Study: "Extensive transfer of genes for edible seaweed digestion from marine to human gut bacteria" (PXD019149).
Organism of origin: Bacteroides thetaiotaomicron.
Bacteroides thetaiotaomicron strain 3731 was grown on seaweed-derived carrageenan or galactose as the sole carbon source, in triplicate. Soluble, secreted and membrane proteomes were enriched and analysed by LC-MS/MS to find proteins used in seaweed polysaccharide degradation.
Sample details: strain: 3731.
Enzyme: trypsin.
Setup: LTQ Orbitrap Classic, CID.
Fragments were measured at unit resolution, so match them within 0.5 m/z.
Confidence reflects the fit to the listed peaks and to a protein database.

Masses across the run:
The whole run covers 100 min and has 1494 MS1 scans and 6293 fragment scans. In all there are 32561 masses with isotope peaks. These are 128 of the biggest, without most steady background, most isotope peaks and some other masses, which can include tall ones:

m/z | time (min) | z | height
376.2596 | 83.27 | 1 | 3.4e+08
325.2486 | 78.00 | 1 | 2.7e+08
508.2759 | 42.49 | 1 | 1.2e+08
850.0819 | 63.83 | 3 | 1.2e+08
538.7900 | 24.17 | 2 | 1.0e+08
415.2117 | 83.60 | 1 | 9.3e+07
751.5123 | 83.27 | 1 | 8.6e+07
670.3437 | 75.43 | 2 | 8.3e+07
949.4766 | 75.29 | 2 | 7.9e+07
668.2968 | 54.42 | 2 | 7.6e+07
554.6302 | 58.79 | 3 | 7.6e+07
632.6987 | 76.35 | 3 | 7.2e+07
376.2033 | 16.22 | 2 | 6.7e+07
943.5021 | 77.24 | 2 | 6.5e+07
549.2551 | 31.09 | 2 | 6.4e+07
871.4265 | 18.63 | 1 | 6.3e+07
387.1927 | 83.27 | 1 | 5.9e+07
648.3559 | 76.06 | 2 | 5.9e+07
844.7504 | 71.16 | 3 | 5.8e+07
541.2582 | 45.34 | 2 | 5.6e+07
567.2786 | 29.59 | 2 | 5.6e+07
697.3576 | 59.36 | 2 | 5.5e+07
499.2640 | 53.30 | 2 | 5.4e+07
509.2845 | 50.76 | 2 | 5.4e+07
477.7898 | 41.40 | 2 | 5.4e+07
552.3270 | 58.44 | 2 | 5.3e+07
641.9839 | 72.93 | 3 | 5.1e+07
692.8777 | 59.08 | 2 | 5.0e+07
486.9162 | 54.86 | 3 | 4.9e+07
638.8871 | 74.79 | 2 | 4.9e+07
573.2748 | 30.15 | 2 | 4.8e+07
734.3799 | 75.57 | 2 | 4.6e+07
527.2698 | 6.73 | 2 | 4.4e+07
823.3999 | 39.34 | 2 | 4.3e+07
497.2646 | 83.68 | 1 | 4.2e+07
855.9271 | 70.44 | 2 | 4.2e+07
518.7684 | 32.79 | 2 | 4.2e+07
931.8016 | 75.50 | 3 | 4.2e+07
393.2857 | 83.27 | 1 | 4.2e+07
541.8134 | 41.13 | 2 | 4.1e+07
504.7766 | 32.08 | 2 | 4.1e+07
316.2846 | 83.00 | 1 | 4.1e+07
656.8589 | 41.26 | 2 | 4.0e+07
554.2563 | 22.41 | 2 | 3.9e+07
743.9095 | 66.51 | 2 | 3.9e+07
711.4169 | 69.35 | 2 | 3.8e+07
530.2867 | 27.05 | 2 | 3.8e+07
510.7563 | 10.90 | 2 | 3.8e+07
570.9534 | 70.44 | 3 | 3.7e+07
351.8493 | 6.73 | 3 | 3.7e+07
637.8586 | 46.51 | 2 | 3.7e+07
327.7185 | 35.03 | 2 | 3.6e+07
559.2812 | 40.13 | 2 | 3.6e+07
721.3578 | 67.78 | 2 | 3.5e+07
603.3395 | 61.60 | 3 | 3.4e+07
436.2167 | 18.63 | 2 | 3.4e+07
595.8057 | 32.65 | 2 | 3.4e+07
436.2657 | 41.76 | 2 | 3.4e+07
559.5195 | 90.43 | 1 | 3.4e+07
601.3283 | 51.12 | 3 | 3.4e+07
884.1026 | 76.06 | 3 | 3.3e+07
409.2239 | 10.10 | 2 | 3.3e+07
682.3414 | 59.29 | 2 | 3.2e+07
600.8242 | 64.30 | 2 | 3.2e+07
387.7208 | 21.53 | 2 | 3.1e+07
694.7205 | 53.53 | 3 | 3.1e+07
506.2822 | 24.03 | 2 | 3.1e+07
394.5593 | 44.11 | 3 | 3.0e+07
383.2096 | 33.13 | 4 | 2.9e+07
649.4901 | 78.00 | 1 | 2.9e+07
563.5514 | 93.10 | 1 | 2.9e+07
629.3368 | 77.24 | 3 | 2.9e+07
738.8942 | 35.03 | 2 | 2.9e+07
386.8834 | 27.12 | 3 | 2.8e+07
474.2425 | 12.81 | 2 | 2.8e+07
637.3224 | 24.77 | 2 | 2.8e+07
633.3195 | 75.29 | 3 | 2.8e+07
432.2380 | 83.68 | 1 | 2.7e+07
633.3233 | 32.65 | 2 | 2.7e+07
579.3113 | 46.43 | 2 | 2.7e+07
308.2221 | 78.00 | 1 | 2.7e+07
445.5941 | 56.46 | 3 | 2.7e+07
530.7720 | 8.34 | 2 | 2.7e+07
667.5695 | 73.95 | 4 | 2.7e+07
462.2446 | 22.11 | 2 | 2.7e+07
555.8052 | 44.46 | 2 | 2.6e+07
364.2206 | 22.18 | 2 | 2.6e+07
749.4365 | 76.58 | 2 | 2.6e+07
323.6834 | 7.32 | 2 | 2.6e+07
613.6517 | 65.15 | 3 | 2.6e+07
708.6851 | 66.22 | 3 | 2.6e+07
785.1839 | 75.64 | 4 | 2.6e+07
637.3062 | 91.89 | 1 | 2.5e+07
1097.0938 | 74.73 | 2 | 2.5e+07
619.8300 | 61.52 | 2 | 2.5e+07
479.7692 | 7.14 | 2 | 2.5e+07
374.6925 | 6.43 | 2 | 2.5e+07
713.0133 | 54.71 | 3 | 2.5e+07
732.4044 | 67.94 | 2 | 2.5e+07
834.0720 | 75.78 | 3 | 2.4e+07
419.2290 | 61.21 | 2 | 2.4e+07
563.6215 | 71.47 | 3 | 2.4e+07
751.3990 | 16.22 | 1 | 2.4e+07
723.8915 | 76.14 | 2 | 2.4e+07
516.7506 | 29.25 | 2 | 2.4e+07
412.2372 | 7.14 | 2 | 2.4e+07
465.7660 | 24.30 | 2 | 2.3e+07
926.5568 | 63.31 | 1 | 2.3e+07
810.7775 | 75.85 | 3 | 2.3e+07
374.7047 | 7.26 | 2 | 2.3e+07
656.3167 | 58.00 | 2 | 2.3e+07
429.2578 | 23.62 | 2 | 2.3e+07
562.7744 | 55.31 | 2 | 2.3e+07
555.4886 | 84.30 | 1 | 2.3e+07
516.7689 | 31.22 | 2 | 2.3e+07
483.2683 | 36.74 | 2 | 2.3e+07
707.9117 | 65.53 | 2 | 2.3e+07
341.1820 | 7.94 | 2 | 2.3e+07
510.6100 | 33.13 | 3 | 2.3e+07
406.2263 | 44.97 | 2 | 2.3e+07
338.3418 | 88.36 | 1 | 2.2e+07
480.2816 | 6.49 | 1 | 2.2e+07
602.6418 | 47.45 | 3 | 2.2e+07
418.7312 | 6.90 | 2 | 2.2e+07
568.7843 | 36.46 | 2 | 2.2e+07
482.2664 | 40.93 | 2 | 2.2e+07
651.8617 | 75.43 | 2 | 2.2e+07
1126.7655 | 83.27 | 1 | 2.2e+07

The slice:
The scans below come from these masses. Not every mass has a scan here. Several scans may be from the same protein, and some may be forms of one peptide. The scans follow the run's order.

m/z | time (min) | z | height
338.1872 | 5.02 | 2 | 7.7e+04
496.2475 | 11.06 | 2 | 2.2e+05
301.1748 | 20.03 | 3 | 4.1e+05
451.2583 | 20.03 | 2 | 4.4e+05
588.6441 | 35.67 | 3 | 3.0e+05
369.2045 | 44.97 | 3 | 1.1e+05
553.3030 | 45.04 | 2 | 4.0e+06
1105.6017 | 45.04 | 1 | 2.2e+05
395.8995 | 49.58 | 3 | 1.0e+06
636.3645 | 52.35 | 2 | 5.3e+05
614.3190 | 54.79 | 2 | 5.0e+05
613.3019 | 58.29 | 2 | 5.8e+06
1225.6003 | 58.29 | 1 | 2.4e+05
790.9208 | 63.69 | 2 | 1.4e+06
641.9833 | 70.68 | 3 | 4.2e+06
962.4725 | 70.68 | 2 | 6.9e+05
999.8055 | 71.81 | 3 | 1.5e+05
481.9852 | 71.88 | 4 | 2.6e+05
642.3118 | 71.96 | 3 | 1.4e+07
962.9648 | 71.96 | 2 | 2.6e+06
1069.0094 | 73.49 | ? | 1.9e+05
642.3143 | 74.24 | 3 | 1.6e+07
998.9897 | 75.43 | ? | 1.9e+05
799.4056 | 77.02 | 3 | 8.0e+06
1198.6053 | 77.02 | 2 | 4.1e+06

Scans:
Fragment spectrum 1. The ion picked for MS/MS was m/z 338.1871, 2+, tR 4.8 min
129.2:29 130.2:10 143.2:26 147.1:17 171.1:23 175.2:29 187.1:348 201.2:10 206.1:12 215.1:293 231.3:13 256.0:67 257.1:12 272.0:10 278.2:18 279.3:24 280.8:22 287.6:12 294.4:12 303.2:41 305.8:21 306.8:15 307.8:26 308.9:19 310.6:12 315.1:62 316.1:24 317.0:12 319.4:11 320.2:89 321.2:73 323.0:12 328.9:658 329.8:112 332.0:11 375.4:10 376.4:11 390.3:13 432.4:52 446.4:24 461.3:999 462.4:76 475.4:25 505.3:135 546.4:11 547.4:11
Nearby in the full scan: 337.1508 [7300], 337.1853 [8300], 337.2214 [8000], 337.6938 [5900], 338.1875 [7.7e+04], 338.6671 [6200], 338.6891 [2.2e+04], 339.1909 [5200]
Matched peaks: -
Candidate sequences: unidentified

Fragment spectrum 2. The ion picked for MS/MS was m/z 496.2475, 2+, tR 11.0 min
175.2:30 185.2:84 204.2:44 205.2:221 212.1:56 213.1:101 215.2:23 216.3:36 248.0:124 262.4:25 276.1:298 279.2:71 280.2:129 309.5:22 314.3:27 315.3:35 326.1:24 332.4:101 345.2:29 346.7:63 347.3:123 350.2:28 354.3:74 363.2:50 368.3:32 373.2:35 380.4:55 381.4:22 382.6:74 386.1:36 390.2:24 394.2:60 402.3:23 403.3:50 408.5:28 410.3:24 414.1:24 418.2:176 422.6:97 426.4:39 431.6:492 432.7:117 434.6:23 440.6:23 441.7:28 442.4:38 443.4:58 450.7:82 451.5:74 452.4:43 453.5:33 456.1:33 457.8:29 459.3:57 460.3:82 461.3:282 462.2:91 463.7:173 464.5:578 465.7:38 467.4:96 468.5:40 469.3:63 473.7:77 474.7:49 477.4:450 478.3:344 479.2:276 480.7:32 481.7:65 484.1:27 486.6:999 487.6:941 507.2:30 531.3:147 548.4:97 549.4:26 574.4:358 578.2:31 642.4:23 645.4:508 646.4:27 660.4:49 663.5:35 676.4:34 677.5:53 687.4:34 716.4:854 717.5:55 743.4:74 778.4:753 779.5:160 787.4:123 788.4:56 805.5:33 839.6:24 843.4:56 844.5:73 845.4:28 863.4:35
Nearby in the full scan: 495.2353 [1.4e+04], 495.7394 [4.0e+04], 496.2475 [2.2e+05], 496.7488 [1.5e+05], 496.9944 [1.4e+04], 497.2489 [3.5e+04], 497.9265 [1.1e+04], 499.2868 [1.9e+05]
Matched peaks:
  204.2 y_2
  205.2 b_2
  276.1 b_3
  332.4 y_3
  347.3 b_4
  418.2 b_5
  461.3 y_4
  462.2 y_4 isotope
  531.3 b_6
  574.4 y_5
  642.4 b_7-18
  645.4 y_6
  646.4 y_6 isotope
  660.4 b_7
  716.4 y_7
  717.5 y_7 isotope
  787.4 y_8
  844.5 y_9
Candidate sequences:
#1 M[Oxidation]GAAAIEQGK [0.99]
From: Peptidyl-prolyl cis-trans isomerase (fklB_1, A0A174SLF1)

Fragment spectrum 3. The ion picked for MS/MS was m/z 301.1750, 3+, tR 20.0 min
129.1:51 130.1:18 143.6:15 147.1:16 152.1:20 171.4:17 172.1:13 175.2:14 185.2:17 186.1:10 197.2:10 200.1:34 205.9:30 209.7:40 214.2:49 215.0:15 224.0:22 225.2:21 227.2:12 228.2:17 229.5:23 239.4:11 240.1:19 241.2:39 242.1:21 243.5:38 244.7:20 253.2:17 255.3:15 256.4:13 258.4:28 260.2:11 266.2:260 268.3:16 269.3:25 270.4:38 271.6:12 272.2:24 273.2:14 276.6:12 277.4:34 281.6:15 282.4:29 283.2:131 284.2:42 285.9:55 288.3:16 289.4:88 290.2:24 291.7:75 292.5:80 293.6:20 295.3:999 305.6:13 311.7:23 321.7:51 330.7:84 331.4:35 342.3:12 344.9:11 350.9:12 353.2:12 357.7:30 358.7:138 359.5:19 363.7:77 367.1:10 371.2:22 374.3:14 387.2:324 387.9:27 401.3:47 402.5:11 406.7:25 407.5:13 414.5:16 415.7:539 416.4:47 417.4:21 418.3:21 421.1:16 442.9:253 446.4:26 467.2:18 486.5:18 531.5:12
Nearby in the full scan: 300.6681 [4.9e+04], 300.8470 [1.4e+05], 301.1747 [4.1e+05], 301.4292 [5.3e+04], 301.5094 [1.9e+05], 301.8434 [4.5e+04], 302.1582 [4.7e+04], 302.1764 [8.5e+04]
Matched peaks:
  214.2 a_2
  266.2 y_4(2+)
  295.3 prec-18(3+)
  330.7 y_5(2+)
  371.2 b_3
  387.2 y_6(2+)
Candidate sequences:
#1 QLELDKR [0.95]
From: CMP deaminase (tadA_2, A0A0P0F2Y5)

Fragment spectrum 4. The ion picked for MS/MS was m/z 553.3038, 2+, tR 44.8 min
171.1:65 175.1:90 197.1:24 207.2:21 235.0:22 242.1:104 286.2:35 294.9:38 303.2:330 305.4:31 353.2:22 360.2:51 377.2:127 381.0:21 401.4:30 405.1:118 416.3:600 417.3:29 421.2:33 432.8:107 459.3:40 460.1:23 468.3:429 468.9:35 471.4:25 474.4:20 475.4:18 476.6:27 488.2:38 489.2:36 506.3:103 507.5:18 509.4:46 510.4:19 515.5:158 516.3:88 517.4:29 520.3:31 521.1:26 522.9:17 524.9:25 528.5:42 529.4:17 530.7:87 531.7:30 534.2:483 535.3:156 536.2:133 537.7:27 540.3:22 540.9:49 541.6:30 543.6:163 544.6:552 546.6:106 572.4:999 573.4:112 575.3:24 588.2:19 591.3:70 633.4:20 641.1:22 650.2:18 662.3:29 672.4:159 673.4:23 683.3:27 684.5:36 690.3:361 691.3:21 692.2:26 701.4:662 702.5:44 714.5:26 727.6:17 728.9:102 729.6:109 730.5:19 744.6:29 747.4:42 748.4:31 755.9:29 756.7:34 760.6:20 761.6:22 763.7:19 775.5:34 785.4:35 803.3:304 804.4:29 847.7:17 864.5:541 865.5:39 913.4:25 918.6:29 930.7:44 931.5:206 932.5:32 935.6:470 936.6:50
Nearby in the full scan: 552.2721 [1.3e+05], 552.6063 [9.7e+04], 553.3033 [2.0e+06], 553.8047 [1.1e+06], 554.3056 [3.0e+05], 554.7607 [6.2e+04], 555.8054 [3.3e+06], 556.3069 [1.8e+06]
Matched peaks:
  171.1 b_2
  175.1 y_1
  242.1 b_3
  286.2 y_2-17
  303.2 y_2
  377.2 a_4
  405.1 b_4
  416.3 y_3
  417.3 y_3 isotope
  432.8 y_7(2+)
  468.3 y_8(2+)
  506.3 a_5
  515.5 y_4
  534.2 b_5
  535.3 b_5 isotope
  544.6 prec-18(2+)
  572.4 y_5
  591.3 b_6
  672.4 b_7-18
  673.4 b_7-18 isotope
  690.3 b_7
  691.3 b_7 isotope
  701.4 y_6
  702.5 y_6 isotope
  785.4 b_8-18
  803.3 b_8
  804.4 b_8 isotope
  864.5 y_7
  865.5 y_7 isotope
  913.4 b_9-18
  931.5 b_9
  932.5 b_9 isotope
  935.6 y_8
  936.6 y_8 isotope
Candidate sequences:
#1 GIAYEGVLQR [0.99]
From: Polysaccharide deacetylase (BatF92_14980, A0A0P0FRK4)

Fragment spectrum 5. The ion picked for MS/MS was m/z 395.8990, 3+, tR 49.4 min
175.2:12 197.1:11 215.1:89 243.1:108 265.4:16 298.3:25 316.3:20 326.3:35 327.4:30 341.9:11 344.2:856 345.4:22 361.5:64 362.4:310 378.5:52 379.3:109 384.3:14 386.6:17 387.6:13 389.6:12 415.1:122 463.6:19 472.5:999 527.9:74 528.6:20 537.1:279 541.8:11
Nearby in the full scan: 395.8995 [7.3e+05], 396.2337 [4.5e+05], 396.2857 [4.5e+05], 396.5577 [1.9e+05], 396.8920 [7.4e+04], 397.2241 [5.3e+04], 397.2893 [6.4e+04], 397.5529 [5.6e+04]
Matched peaks:
  215.1 a_2
  243.1 b_2
  415.1 b_4 or y_7(2+)
  472.5 y_8(2+)
  537.1 y_9(2+)
Candidate sequences:
#1 LEDGIELLKR [0.99]
From: CMP deaminase (tadA_2, A0A0P0F2Y5)

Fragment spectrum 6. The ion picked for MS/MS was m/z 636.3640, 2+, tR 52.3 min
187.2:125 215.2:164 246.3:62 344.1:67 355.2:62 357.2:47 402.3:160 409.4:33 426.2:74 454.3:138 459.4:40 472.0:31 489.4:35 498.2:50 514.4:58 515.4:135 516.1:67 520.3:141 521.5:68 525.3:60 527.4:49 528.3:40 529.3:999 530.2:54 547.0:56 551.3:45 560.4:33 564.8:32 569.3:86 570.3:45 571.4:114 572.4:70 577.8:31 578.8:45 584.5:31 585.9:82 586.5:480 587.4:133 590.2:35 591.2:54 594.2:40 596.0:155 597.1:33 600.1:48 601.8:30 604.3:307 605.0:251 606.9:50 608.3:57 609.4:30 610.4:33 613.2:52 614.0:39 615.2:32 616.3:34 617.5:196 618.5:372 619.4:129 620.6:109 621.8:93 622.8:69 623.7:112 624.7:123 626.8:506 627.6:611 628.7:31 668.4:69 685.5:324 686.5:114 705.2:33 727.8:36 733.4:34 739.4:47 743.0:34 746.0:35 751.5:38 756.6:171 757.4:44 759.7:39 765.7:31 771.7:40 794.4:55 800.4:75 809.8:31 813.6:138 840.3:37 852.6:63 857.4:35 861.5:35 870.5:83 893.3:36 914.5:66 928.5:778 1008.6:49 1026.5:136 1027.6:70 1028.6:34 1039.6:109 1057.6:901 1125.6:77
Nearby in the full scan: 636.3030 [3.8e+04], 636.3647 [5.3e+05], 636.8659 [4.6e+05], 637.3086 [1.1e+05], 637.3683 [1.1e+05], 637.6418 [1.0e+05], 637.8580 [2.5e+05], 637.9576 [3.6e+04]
Matched peaks:
  187.2 a_2
  215.2 b_2
  246.3 y_2
  344.1 b_3
  402.3 y_4
  498.2 b_5-18
  515.4 y_5
  520.3 y_11-18(2+)
  529.3 y_11(2+)
  569.3 b_6-18
  585.9 y_12(2+)
  586.5 y_6
  627.6 prec-18(2+)
  685.5 y_7
  756.6 y_8
  813.6 y_9
  870.5 b_9
  928.5 y_10
  1008.6 b_11-18
  1026.5 b_11
  1027.6 b_11 isotope
  1039.6 y_11-18
  1057.6 y_11
  1125.6 b_12
Candidate sequences:
#1 TLEN[Deamidated]GAVALGVVK [0.99]
From: Na(+)-translocating NADH-quinone reductase subunit C (nqrC, A0A6I0QNP5)

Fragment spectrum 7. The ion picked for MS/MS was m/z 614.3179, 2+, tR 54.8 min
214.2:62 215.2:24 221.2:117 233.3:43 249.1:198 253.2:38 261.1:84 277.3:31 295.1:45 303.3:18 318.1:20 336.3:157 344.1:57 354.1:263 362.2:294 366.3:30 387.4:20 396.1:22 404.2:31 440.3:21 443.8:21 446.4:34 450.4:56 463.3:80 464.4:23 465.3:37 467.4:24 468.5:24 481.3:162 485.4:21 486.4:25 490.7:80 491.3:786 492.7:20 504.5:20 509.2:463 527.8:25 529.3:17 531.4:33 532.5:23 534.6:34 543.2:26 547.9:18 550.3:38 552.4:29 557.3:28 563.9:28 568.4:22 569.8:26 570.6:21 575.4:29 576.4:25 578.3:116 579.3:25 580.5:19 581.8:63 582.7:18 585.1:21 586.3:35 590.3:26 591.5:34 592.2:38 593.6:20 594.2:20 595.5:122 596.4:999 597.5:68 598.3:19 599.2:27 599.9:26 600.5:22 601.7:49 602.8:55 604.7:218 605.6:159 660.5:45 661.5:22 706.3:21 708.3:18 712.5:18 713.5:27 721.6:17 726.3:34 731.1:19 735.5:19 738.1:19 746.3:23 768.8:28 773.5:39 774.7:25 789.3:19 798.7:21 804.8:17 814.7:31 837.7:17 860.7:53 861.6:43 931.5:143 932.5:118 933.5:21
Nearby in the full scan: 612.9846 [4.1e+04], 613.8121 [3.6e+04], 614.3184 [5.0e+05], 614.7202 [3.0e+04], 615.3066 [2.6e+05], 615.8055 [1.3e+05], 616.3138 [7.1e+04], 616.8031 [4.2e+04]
Matched peaks: -
Candidate sequences: not identified

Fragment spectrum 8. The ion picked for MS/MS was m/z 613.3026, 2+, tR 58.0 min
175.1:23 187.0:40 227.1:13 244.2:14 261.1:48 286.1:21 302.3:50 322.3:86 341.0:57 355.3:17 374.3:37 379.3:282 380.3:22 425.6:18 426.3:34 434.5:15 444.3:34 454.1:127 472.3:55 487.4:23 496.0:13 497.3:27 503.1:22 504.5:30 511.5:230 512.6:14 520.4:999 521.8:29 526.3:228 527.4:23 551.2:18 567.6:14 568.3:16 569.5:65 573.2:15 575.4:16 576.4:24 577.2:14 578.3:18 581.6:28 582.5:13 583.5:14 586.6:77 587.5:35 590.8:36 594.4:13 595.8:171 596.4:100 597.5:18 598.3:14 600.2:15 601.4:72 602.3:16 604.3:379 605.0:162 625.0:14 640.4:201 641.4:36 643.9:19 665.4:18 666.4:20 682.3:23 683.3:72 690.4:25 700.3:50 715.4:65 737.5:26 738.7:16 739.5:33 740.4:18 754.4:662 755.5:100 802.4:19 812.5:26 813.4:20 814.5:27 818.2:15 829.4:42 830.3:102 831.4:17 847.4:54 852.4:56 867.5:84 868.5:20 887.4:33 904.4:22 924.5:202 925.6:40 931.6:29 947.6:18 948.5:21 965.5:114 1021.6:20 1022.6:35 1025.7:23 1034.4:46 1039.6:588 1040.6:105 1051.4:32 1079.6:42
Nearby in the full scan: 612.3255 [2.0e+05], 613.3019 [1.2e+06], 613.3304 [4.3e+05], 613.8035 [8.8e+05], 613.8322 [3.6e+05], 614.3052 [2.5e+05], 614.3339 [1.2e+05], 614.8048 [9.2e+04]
Matched peaks:
  302.3 b_3
  322.3 y_2
  379.3 y_3
  380.3 y_3 isotope
  444.3 a_5
  472.3 b_5
  511.5 y_9-18(2+)
  520.4 y_9(2+)
  526.3 y_4
  527.4 y_4 isotope
  604.3 prec-18(2+)
  640.4 y_5
  641.4 y_5 isotope
  683.3 b_7-17
  700.3 b_7
  754.4 y_6
  755.5 y_6 isotope
  829.4 b_8-18
  830.3 b_8-17
  831.4 b_8-17 isotope
  847.4 b_8
  867.5 y_7
  868.5 y_7 isotope
  887.4 b_9-17
  924.5 y_8
  925.6 y_8 isotope
  1021.6 y_9-18
  1022.6 y_9-17
  1039.6 y_9
  1040.6 y_9 isotope
Candidate sequences:
#1 SVDGLNNFGFR [0.99]
From: Porin family protein (DW011_12395, A0A0P0FET4)

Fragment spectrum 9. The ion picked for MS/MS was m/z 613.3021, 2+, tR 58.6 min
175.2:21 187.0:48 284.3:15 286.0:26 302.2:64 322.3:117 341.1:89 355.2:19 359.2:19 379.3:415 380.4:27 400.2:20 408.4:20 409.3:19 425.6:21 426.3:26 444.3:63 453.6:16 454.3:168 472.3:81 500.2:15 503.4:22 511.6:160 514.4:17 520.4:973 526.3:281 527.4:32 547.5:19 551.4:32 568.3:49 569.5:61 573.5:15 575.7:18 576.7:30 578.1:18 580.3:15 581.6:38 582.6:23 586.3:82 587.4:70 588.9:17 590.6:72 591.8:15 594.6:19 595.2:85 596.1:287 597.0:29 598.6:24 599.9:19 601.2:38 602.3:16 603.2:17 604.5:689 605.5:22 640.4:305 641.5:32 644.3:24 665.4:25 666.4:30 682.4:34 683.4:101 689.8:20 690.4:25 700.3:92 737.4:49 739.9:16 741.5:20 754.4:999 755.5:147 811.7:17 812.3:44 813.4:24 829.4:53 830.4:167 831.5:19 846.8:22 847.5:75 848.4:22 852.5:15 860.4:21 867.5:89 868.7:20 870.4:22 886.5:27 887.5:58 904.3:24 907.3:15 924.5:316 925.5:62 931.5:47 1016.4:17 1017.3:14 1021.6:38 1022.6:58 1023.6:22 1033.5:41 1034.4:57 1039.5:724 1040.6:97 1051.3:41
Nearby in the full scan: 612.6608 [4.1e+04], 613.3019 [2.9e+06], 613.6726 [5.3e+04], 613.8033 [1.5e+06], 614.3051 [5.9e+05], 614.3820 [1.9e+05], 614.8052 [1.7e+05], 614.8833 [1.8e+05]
Same precursor as scan 8. Recurring here: scan 8's y_3, y_4, y_5, y_6, y_7, y_8, y_9 and y_9(2+).
Matched peaks:
  175.2 y_1
  302.2 b_3
  322.3 y_2
  341.1 b_4-18
  379.3 y_3
  380.4 y_3 isotope
  444.3 a_5
  454.3 b_5-18
  472.3 b_5
  520.4 y_9(2+)
  526.3 y_4
  527.4 y_4 isotope
  568.3 b_6-18
  586.3 b_6
  604.5 prec-18(2+)
  640.4 y_5
  641.5 y_5 isotope
  682.4 b_7-18
  683.4 b_7-17
  700.3 b_7
  737.4 y_6-17
  754.4 y_6
  755.5 y_6 isotope
  829.4 b_8-18
  830.4 b_8-17
  831.5 b_8-17 isotope
  847.5 b_8
  848.4 b_8 isotope
  867.5 y_7
  868.7 y_7 isotope
  886.5 b_9-18
  887.5 b_9-17
  924.5 y_8
  925.5 y_8 isotope
  1021.6 y_9-18
  1022.6 y_9-17
  1033.5 b_10-18
  1039.5 y_9
  1040.6 y_9 isotope
Candidate sequences:
#1 SVDGLNNFGFR [0.99]
From: Porin family protein (DW011_12395, A0A0P0FET4)

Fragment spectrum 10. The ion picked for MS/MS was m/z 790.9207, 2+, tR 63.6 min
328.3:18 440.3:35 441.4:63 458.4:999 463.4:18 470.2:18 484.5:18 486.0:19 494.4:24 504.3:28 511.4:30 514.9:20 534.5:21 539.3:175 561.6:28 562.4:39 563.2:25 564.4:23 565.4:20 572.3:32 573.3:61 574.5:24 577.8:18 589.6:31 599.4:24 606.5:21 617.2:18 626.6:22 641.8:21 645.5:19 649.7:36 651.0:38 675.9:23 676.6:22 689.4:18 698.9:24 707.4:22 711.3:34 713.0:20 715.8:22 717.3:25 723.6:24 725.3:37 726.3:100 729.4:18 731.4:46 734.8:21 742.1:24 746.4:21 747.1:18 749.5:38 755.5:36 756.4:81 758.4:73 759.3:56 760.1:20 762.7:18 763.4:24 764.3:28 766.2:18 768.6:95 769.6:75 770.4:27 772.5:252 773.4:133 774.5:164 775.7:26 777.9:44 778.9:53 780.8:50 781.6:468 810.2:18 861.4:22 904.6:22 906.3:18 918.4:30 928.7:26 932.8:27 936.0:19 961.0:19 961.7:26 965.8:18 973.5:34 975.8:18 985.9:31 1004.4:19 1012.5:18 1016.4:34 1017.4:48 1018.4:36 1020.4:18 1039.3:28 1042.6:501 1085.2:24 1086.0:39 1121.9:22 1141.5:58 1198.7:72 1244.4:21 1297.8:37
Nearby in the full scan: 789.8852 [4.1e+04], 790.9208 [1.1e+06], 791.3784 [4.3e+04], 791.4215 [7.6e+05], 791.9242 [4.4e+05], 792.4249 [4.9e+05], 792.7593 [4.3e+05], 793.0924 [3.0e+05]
Matched peaks:
  440.3 b_5
  504.3 y_4
  511.4 a_6
  539.3 b_6
  1042.6 y_8
  1141.5 y_9
  1198.7 y_10
  1297.8 y_11
Candidate sequences:
#1 AIVVGVPYDYDITR [0.90]
From: Putative glycoside hydrolase (ERS852557_04145, A0A174W2G2)

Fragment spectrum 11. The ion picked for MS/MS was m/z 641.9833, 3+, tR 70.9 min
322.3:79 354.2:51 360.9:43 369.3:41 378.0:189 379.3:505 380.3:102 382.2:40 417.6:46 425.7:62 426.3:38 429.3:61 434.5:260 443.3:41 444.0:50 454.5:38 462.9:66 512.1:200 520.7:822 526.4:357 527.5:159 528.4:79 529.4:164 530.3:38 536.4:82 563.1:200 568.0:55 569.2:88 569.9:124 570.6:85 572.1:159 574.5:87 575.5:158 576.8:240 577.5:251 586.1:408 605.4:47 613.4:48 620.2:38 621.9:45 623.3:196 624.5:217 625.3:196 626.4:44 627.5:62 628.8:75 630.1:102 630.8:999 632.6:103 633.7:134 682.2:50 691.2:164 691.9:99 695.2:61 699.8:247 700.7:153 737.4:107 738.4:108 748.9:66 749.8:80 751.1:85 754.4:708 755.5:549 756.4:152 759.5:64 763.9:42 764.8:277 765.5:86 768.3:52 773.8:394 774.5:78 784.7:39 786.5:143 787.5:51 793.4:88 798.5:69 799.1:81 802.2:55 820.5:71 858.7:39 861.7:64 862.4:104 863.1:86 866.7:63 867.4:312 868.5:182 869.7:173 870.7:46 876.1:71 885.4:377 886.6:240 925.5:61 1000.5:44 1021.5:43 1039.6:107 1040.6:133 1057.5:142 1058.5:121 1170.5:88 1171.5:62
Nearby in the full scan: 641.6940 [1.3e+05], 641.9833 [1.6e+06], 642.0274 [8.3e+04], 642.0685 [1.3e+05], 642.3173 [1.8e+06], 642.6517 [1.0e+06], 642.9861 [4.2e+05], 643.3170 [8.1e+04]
Relative to scan 8, the neutral mass is about 698.34 Da heavier. The peaks in common include scan 8's y_2, y_3, y_4, y_6, y_7, y_9 and y_9(2+). Shifted by that mass: that scan's b_3 to 1000.5 (b_9 here).
Matched peaks:
  322.3 y_2
  378.0 y_6(2+)
  379.3 y_3
  380.3 y_3 isotope
  434.5 y_7(2+) or b_8-18(2+)
  443.3 b_8(2+)
  462.9 y_8(2+)
  520.7 y_9(2+)
  526.4 y_4
  527.5 y_4 isotope
  529.4 b_10(2+)
  536.4 b_5
  569.9 y_10(2+)
  586.1 b_11(2+)
  613.4 y_11(2+)
  699.8 b_13(2+)
  737.4 y_6-17
  754.4 y_6
  773.8 b_14(2+)
  786.5 b_7
  787.5 b_7 isotope
  867.4 y_7
  868.5 y_7 isotope
  869.7 y_15(2+)
  885.4 b_8
  1000.5 b_9
  1021.5 y_9-18
  1039.6 y_9
  1057.5 b_10
  1058.5 b_10 isotope
Candidate sequences:
#1 ADVLHYSVDGLNNFGFR [0.99]
From: Porin family protein (DW011_12395, A0A0P0FET4)

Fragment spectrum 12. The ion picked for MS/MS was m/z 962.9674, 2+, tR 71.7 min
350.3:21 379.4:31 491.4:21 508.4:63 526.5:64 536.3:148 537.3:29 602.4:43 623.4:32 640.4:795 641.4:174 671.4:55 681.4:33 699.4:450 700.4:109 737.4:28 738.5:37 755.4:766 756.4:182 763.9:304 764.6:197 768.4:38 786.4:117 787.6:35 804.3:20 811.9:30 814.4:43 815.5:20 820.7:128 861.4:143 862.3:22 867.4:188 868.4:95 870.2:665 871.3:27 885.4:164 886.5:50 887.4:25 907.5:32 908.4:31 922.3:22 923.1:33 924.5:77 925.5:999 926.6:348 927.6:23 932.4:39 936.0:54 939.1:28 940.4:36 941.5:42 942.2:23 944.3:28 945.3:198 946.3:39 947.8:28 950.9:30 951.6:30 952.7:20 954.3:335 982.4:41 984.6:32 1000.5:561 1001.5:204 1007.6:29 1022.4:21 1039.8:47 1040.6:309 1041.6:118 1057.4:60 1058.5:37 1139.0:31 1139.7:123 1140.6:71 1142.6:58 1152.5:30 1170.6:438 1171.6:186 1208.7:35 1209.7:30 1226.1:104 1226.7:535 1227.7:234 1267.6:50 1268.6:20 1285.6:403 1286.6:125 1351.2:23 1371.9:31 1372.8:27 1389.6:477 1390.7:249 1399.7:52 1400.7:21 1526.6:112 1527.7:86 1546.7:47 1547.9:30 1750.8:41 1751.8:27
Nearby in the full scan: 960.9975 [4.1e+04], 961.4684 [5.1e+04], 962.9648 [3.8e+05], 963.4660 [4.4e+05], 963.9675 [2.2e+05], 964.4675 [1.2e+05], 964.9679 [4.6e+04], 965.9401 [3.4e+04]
Against scan 11, this peptide measures about 0.99 Da heavier. The peaks in common include scan 11's b_5, b_7, b_8, b_9, b_10, y_3, y_4 and y_15(2+).
Matched peaks:
  379.4 y_3
  526.5 y_4
  536.3 b_5
  537.3 b_5 isotope
  623.4 y_5-17
  640.4 y_5
  641.4 y_5 isotope
  671.4 a_6
  681.4 b_6-18
  699.4 b_6
  700.4 b_6 isotope
  737.4 y_6-18
  738.5 y_6-17
  755.4 y_6
  756.4 y_6 isotope
  763.9 y_13(2+)
  768.4 b_7-18
  786.4 b_7
  787.6 b_7 isotope
  820.7 y_14(2+)
  867.4 b_8-18
  870.2 y_15(2+)
  885.4 b_8
  886.5 b_8 isotope
  925.5 y_8
  926.6 y_8 isotope
  954.3 prec-18(2+)
  982.4 b_9-18
  1000.5 b_9
  1001.5 b_9 isotope
  1022.4 y_9-18
  1040.6 y_9
  1041.6 y_9 isotope
  1057.4 b_10
  1058.5 b_10 isotope
  1139.7 y_10
  1140.6 y_10 isotope
  1142.6 a_11
  1152.5 b_11-18
  1170.6 b_11
  1171.6 b_11 isotope
  1208.7 y_11-18
  1226.7 y_11
  1227.7 y_11 isotope
  1267.6 b_12-18
  1285.6 b_12
  1286.6 b_12 isotope
  1389.6 y_12
  1390.7 y_12 isotope
  1399.7 b_13
  1400.7 b_13 isotope
  1526.6 y_13
  1527.7 y_13 isotope
  1546.7 b_14
  1547.9 b_14 isotope
  1750.8 b_16
  1751.8 b_16 isotope
Candidate sequences:
#1 ADVLHYSVDGLN[Deamidated]NFGFR [0.98]
From: Porin family protein (DW011_12395, A0A0P0FET4)

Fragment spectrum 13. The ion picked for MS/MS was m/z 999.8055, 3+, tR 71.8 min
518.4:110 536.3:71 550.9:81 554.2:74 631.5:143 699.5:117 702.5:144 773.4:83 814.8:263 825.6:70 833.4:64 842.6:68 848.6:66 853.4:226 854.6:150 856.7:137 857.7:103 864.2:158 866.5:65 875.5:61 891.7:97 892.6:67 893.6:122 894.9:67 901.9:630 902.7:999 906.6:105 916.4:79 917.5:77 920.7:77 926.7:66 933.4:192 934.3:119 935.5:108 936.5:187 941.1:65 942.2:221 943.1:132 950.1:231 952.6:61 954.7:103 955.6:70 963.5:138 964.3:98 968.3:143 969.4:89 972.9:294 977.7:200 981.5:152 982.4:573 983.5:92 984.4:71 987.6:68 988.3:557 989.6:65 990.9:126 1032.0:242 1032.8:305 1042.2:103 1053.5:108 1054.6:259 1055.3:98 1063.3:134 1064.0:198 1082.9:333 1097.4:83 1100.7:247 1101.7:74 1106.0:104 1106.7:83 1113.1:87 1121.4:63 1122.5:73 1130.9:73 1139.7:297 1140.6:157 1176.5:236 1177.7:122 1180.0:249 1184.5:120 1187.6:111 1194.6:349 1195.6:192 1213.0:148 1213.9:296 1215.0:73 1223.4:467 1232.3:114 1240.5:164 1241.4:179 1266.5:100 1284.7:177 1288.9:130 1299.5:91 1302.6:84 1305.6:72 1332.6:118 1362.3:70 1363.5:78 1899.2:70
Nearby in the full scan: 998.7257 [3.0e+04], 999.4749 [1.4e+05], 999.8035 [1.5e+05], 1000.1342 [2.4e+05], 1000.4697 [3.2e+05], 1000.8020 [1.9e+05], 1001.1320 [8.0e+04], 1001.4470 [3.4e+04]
Matched peaks: -
Candidate sequences: unassigned

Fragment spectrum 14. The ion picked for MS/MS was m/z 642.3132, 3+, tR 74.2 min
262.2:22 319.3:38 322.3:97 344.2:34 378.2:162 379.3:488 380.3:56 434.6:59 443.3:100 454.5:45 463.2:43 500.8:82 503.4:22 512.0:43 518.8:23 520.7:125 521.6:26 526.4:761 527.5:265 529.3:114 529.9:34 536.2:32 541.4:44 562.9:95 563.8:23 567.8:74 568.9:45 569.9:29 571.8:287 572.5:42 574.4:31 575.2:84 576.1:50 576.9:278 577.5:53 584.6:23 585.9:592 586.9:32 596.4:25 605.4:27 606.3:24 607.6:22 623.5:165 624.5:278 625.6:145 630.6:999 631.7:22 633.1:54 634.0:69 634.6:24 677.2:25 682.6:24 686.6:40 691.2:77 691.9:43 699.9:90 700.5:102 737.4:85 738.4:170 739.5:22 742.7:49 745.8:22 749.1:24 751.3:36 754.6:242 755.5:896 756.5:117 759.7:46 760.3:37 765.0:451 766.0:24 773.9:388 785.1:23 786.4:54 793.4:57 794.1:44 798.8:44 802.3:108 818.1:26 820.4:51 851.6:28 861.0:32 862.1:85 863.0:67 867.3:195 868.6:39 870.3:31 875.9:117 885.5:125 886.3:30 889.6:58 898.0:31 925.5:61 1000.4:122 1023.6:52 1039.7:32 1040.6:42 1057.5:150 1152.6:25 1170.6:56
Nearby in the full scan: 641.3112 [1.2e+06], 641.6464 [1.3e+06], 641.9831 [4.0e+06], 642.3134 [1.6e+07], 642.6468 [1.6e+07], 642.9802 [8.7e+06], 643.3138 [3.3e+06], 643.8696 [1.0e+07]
Same neutral mass as scan 12, in a different charge state, but 2 min later. A modification may sit on another residue here, which would move the fragments between the two sites. Shared peaks include that scan's b_9, b_10, b_11, y_3, y_4, y_6, y_8 and y_9.
Matched peaks:
  322.3 y_2
  378.2 y_6(2+)
  379.3 y_3
  380.3 y_3 isotope
  443.3 b_8(2+)
  500.8 b_9(2+)
  520.7 y_9(2+) or b_10-18(2+)
  526.4 y_4
  527.5 y_4 isotope
  529.3 b_10(2+)
  576.9 b_11-18(2+)
  585.9 b_11(2+)
  700.5 b_13(2+)
  737.4 y_6-18
  738.4 y_6-17
  739.5 y_6-17 isotope
  755.5 y_6
  756.5 y_6 isotope
  765.0 b_14-18(2+)
  773.9 b_14(2+)
  786.4 b_7
  802.3 b_15(2+)
  875.9 b_16(2+)
  885.5 b_8
  886.3 b_8 isotope
  925.5 y_8
  1000.4 b_9
  1040.6 y_9
  1057.5 b_10
  1152.6 b_11-18
  1170.6 b_11
Candidate sequences:
#1 ADVLHYSVDGLNN[Deamidated]FGFR [0.65]
#2 ADVLHYSVDGLN[Deamidated]NFGFR [0.35]
The site of the modification is ambiguous.
From: Porin family protein (DW011_12395, A0A0P0FET4)

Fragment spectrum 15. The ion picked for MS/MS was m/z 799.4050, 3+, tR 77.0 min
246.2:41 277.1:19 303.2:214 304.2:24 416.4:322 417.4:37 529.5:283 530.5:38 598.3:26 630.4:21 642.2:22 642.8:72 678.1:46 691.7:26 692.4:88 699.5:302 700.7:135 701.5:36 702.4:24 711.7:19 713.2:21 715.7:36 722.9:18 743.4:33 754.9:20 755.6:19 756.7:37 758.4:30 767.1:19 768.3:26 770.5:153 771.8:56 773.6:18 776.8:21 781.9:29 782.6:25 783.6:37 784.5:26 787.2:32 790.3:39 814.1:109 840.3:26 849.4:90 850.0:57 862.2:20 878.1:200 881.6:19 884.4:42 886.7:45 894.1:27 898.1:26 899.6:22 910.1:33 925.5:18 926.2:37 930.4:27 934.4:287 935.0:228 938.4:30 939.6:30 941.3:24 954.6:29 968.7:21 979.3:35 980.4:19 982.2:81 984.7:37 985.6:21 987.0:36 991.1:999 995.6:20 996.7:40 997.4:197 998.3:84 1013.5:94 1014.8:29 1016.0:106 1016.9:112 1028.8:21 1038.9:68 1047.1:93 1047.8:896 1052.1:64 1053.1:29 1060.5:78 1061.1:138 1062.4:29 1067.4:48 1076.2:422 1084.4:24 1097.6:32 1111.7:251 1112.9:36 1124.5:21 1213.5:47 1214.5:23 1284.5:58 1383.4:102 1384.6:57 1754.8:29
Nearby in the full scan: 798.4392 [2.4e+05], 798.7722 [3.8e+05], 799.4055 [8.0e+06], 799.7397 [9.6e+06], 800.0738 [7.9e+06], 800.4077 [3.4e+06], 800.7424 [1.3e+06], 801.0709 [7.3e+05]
Matched peaks:
  246.2 y_2
  277.1 b_2
  303.2 y_3
  416.4 y_4
  417.4 y_4 isotope
  529.5 y_5
  530.5 y_5 isotope
  642.8 b_11(2+)
  692.4 b_12(2+)
  699.5 y_7
  770.5 y_8
  814.1 b_14(2+)
  849.4 b_15(2+)
  878.1 b_16(2+)
  884.4 b_7
  899.6 y_9
  934.4 b_17(2+) or y_18-18(2+)
  982.2 b_18-18(2+)
  987.0 y_19(2+)
  991.1 b_18(2+)
  997.4 b_8
  998.3 b_8 isotope
  1013.5 y_10
  1047.8 b_19(2+)
  1060.5 y_20(2+)
  1076.2 b_20(2+)
  1084.4 b_9
  1111.7 b_21(2+)
  1213.5 b_10
  1214.5 b_10 isotope
  1284.5 b_11
  1383.4 b_12
  1384.6 b_12 isotope
  1754.8 b_16
Candidate sequences:
#1 YIFSDEEISEAVNEAGLIIGAR [0.99]
From: Polysaccharide deacetylase (BatF92_14980, A0A0P0FRK4)

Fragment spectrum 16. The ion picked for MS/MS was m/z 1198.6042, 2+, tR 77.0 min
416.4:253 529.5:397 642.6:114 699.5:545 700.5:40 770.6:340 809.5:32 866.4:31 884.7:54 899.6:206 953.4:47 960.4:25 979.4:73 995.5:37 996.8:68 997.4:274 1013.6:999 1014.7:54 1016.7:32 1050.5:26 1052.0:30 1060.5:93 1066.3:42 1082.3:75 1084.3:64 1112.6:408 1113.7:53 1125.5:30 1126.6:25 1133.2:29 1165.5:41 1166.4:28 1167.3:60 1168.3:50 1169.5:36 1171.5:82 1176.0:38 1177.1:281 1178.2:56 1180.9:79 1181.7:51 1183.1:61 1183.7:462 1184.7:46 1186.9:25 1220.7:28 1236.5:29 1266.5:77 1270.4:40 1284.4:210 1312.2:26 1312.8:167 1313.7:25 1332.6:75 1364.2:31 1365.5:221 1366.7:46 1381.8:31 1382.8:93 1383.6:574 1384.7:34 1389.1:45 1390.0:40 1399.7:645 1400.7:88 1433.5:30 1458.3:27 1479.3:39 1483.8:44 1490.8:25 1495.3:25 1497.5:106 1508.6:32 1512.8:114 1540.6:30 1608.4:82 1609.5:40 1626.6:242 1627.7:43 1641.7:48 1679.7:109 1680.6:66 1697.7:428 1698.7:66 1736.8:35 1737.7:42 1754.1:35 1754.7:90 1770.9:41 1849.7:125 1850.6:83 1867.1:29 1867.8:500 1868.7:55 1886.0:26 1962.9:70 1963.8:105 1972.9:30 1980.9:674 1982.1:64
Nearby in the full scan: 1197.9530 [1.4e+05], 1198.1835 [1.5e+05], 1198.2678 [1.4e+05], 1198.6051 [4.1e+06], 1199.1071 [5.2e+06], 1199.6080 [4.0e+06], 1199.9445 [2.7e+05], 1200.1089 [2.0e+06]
Same neutral mass as scan 15, at another charge and at about the same time. Recurring here: that scan's b_16, y_4, y_5, y_7, y_8, y_9, y_10 and y_20(2+).
Matched peaks:
  416.4 y_4
  529.5 y_5
  642.6 y_6
  699.5 y_7
  770.6 y_8
  866.4 b_7-18
  899.6 y_9
  979.4 b_8-18
  995.5 y_10-18
  997.4 b_8
  1013.6 y_10
  1014.7 y_10 isotope
  1060.5 y_20(2+)
  1066.3 b_9-18
  1084.3 b_9
  1112.6 y_11
  1113.7 y_11 isotope
  1183.7 y_12
  1184.7 y_12 isotope
  1266.5 b_11-18
  1284.4 b_11
  1312.8 y_13
  1313.7 y_13 isotope
  1365.5 b_12-18
  1366.7 b_12-18 isotope
  1381.8 y_14-18
  1382.8 y_14-17
  1383.6 b_12
  1384.7 b_12 isotope
  1399.7 y_14
  1400.7 y_14 isotope
  1497.5 b_13
  1512.8 y_15
  1626.6 b_14
  1627.7 b_14 isotope
  1679.7 b_15-18
  1697.7 b_15
  1698.7 b_15 isotope
  1736.8 b_16-18
  1737.7 b_16-17
  1754.7 b_16
  1770.9 y_17
  1849.7 b_17-18
  1850.6 b_17-18 isotope
  1867.8 b_17
  1868.7 b_17 isotope
  1886.0 y_18
  1962.9 b_18-18
  1963.8 b_18-17
  1972.9 y_19
  1980.9 b_18
  1982.1 b_18 isotope
Candidate sequences:
#1 YIFSDEEISEAVNEAGLIIGAR [0.99]
From: Polysaccharide deacetylase (BatF92_14980, A0A0P0FRK4)

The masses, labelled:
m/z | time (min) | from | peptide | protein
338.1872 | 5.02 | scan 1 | not assigned | -
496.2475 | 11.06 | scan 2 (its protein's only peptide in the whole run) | M[Oxidation]GAAAIEQGK | Peptidyl-prolyl cis-trans isomerase (A0A174SLF1) (rests on one peptide)
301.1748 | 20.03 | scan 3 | QLELDKR | CMP deaminase (A0A0P0F2Y5)
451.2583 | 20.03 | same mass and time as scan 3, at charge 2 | QLELDKR | CMP deaminase (A0A0P0F2Y5)
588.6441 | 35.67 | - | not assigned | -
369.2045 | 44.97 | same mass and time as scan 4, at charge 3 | GIAYEGVLQR | Polysaccharide deacetylase (A0A0P0FRK4)
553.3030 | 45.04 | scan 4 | GIAYEGVLQR | Polysaccharide deacetylase (A0A0P0FRK4)
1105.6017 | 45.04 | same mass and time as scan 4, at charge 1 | GIAYEGVLQR | Polysaccharide deacetylase (A0A0P0FRK4)
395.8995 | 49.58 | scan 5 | LEDGIELLKR | CMP deaminase (A0A0P0F2Y5)
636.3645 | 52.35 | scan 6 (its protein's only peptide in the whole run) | TLEN[Deamidated]GAVALGVVK | nqrC (rests on one peptide)
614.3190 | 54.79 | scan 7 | not assigned | -
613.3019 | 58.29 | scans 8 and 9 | SVDGLNNFGFR | Porin family protein (A0A0P0FET4)
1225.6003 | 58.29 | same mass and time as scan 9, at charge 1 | SVDGLNNFGFR | Porin family protein (A0A0P0FET4)
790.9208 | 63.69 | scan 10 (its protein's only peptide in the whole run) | AIVVGVPYDYDITR | Putative glycoside hydrolase (A0A174W2G2) (rests on one peptide)
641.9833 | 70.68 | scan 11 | ADVLHYSVDGLNNFGFR | Porin family protein (A0A0P0FET4)
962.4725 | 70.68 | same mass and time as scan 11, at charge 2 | ADVLHYSVDGLNNFGFR | Porin family protein (A0A0P0FET4)
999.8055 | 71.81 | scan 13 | not assigned | -
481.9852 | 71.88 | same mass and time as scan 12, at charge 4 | ADVLHYSVDGLN[Deamidated]NFGFR | Porin family protein (A0A0P0FET4)
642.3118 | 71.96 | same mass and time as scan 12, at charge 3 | ADVLHYSVDGLN[Deamidated]NFGFR | Porin family protein (A0A0P0FET4)
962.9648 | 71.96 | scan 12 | ADVLHYSVDGLN[Deamidated]NFGFR | Porin family protein (A0A0P0FET4)
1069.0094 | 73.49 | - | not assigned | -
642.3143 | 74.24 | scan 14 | ADVLHYSVDGLNN[Deamidated]FGFR (site uncertain) | Porin family protein (A0A0P0FET4)
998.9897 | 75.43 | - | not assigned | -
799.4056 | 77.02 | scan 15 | YIFSDEEISEAVNEAGLIIGAR | Polysaccharide deacetylase (A0A0P0FRK4)
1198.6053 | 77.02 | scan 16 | YIFSDEEISEAVNEAGLIIGAR | Polysaccharide deacetylase (A0A0P0FRK4)

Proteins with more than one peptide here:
- Scans 3 and 5: 2 peptides of CMP deaminase (tadA_2, A0A0P0F2Y5). These scans cover residues 7-13 and 122-131 of its 149 residues.
- Scans 4, 15 and 16: 2 peptides of Polysaccharide deacetylase (BatF92_14980, A0A0P0FRK4). These scans cover residues 53-84 of its 158 residues.
- Scans 8, 9, 11, 12 and 14: 2 peptides of Porin family protein (DW011_12395, A0A0P0FET4). These scans cover residues 187-203 of its 208 residues.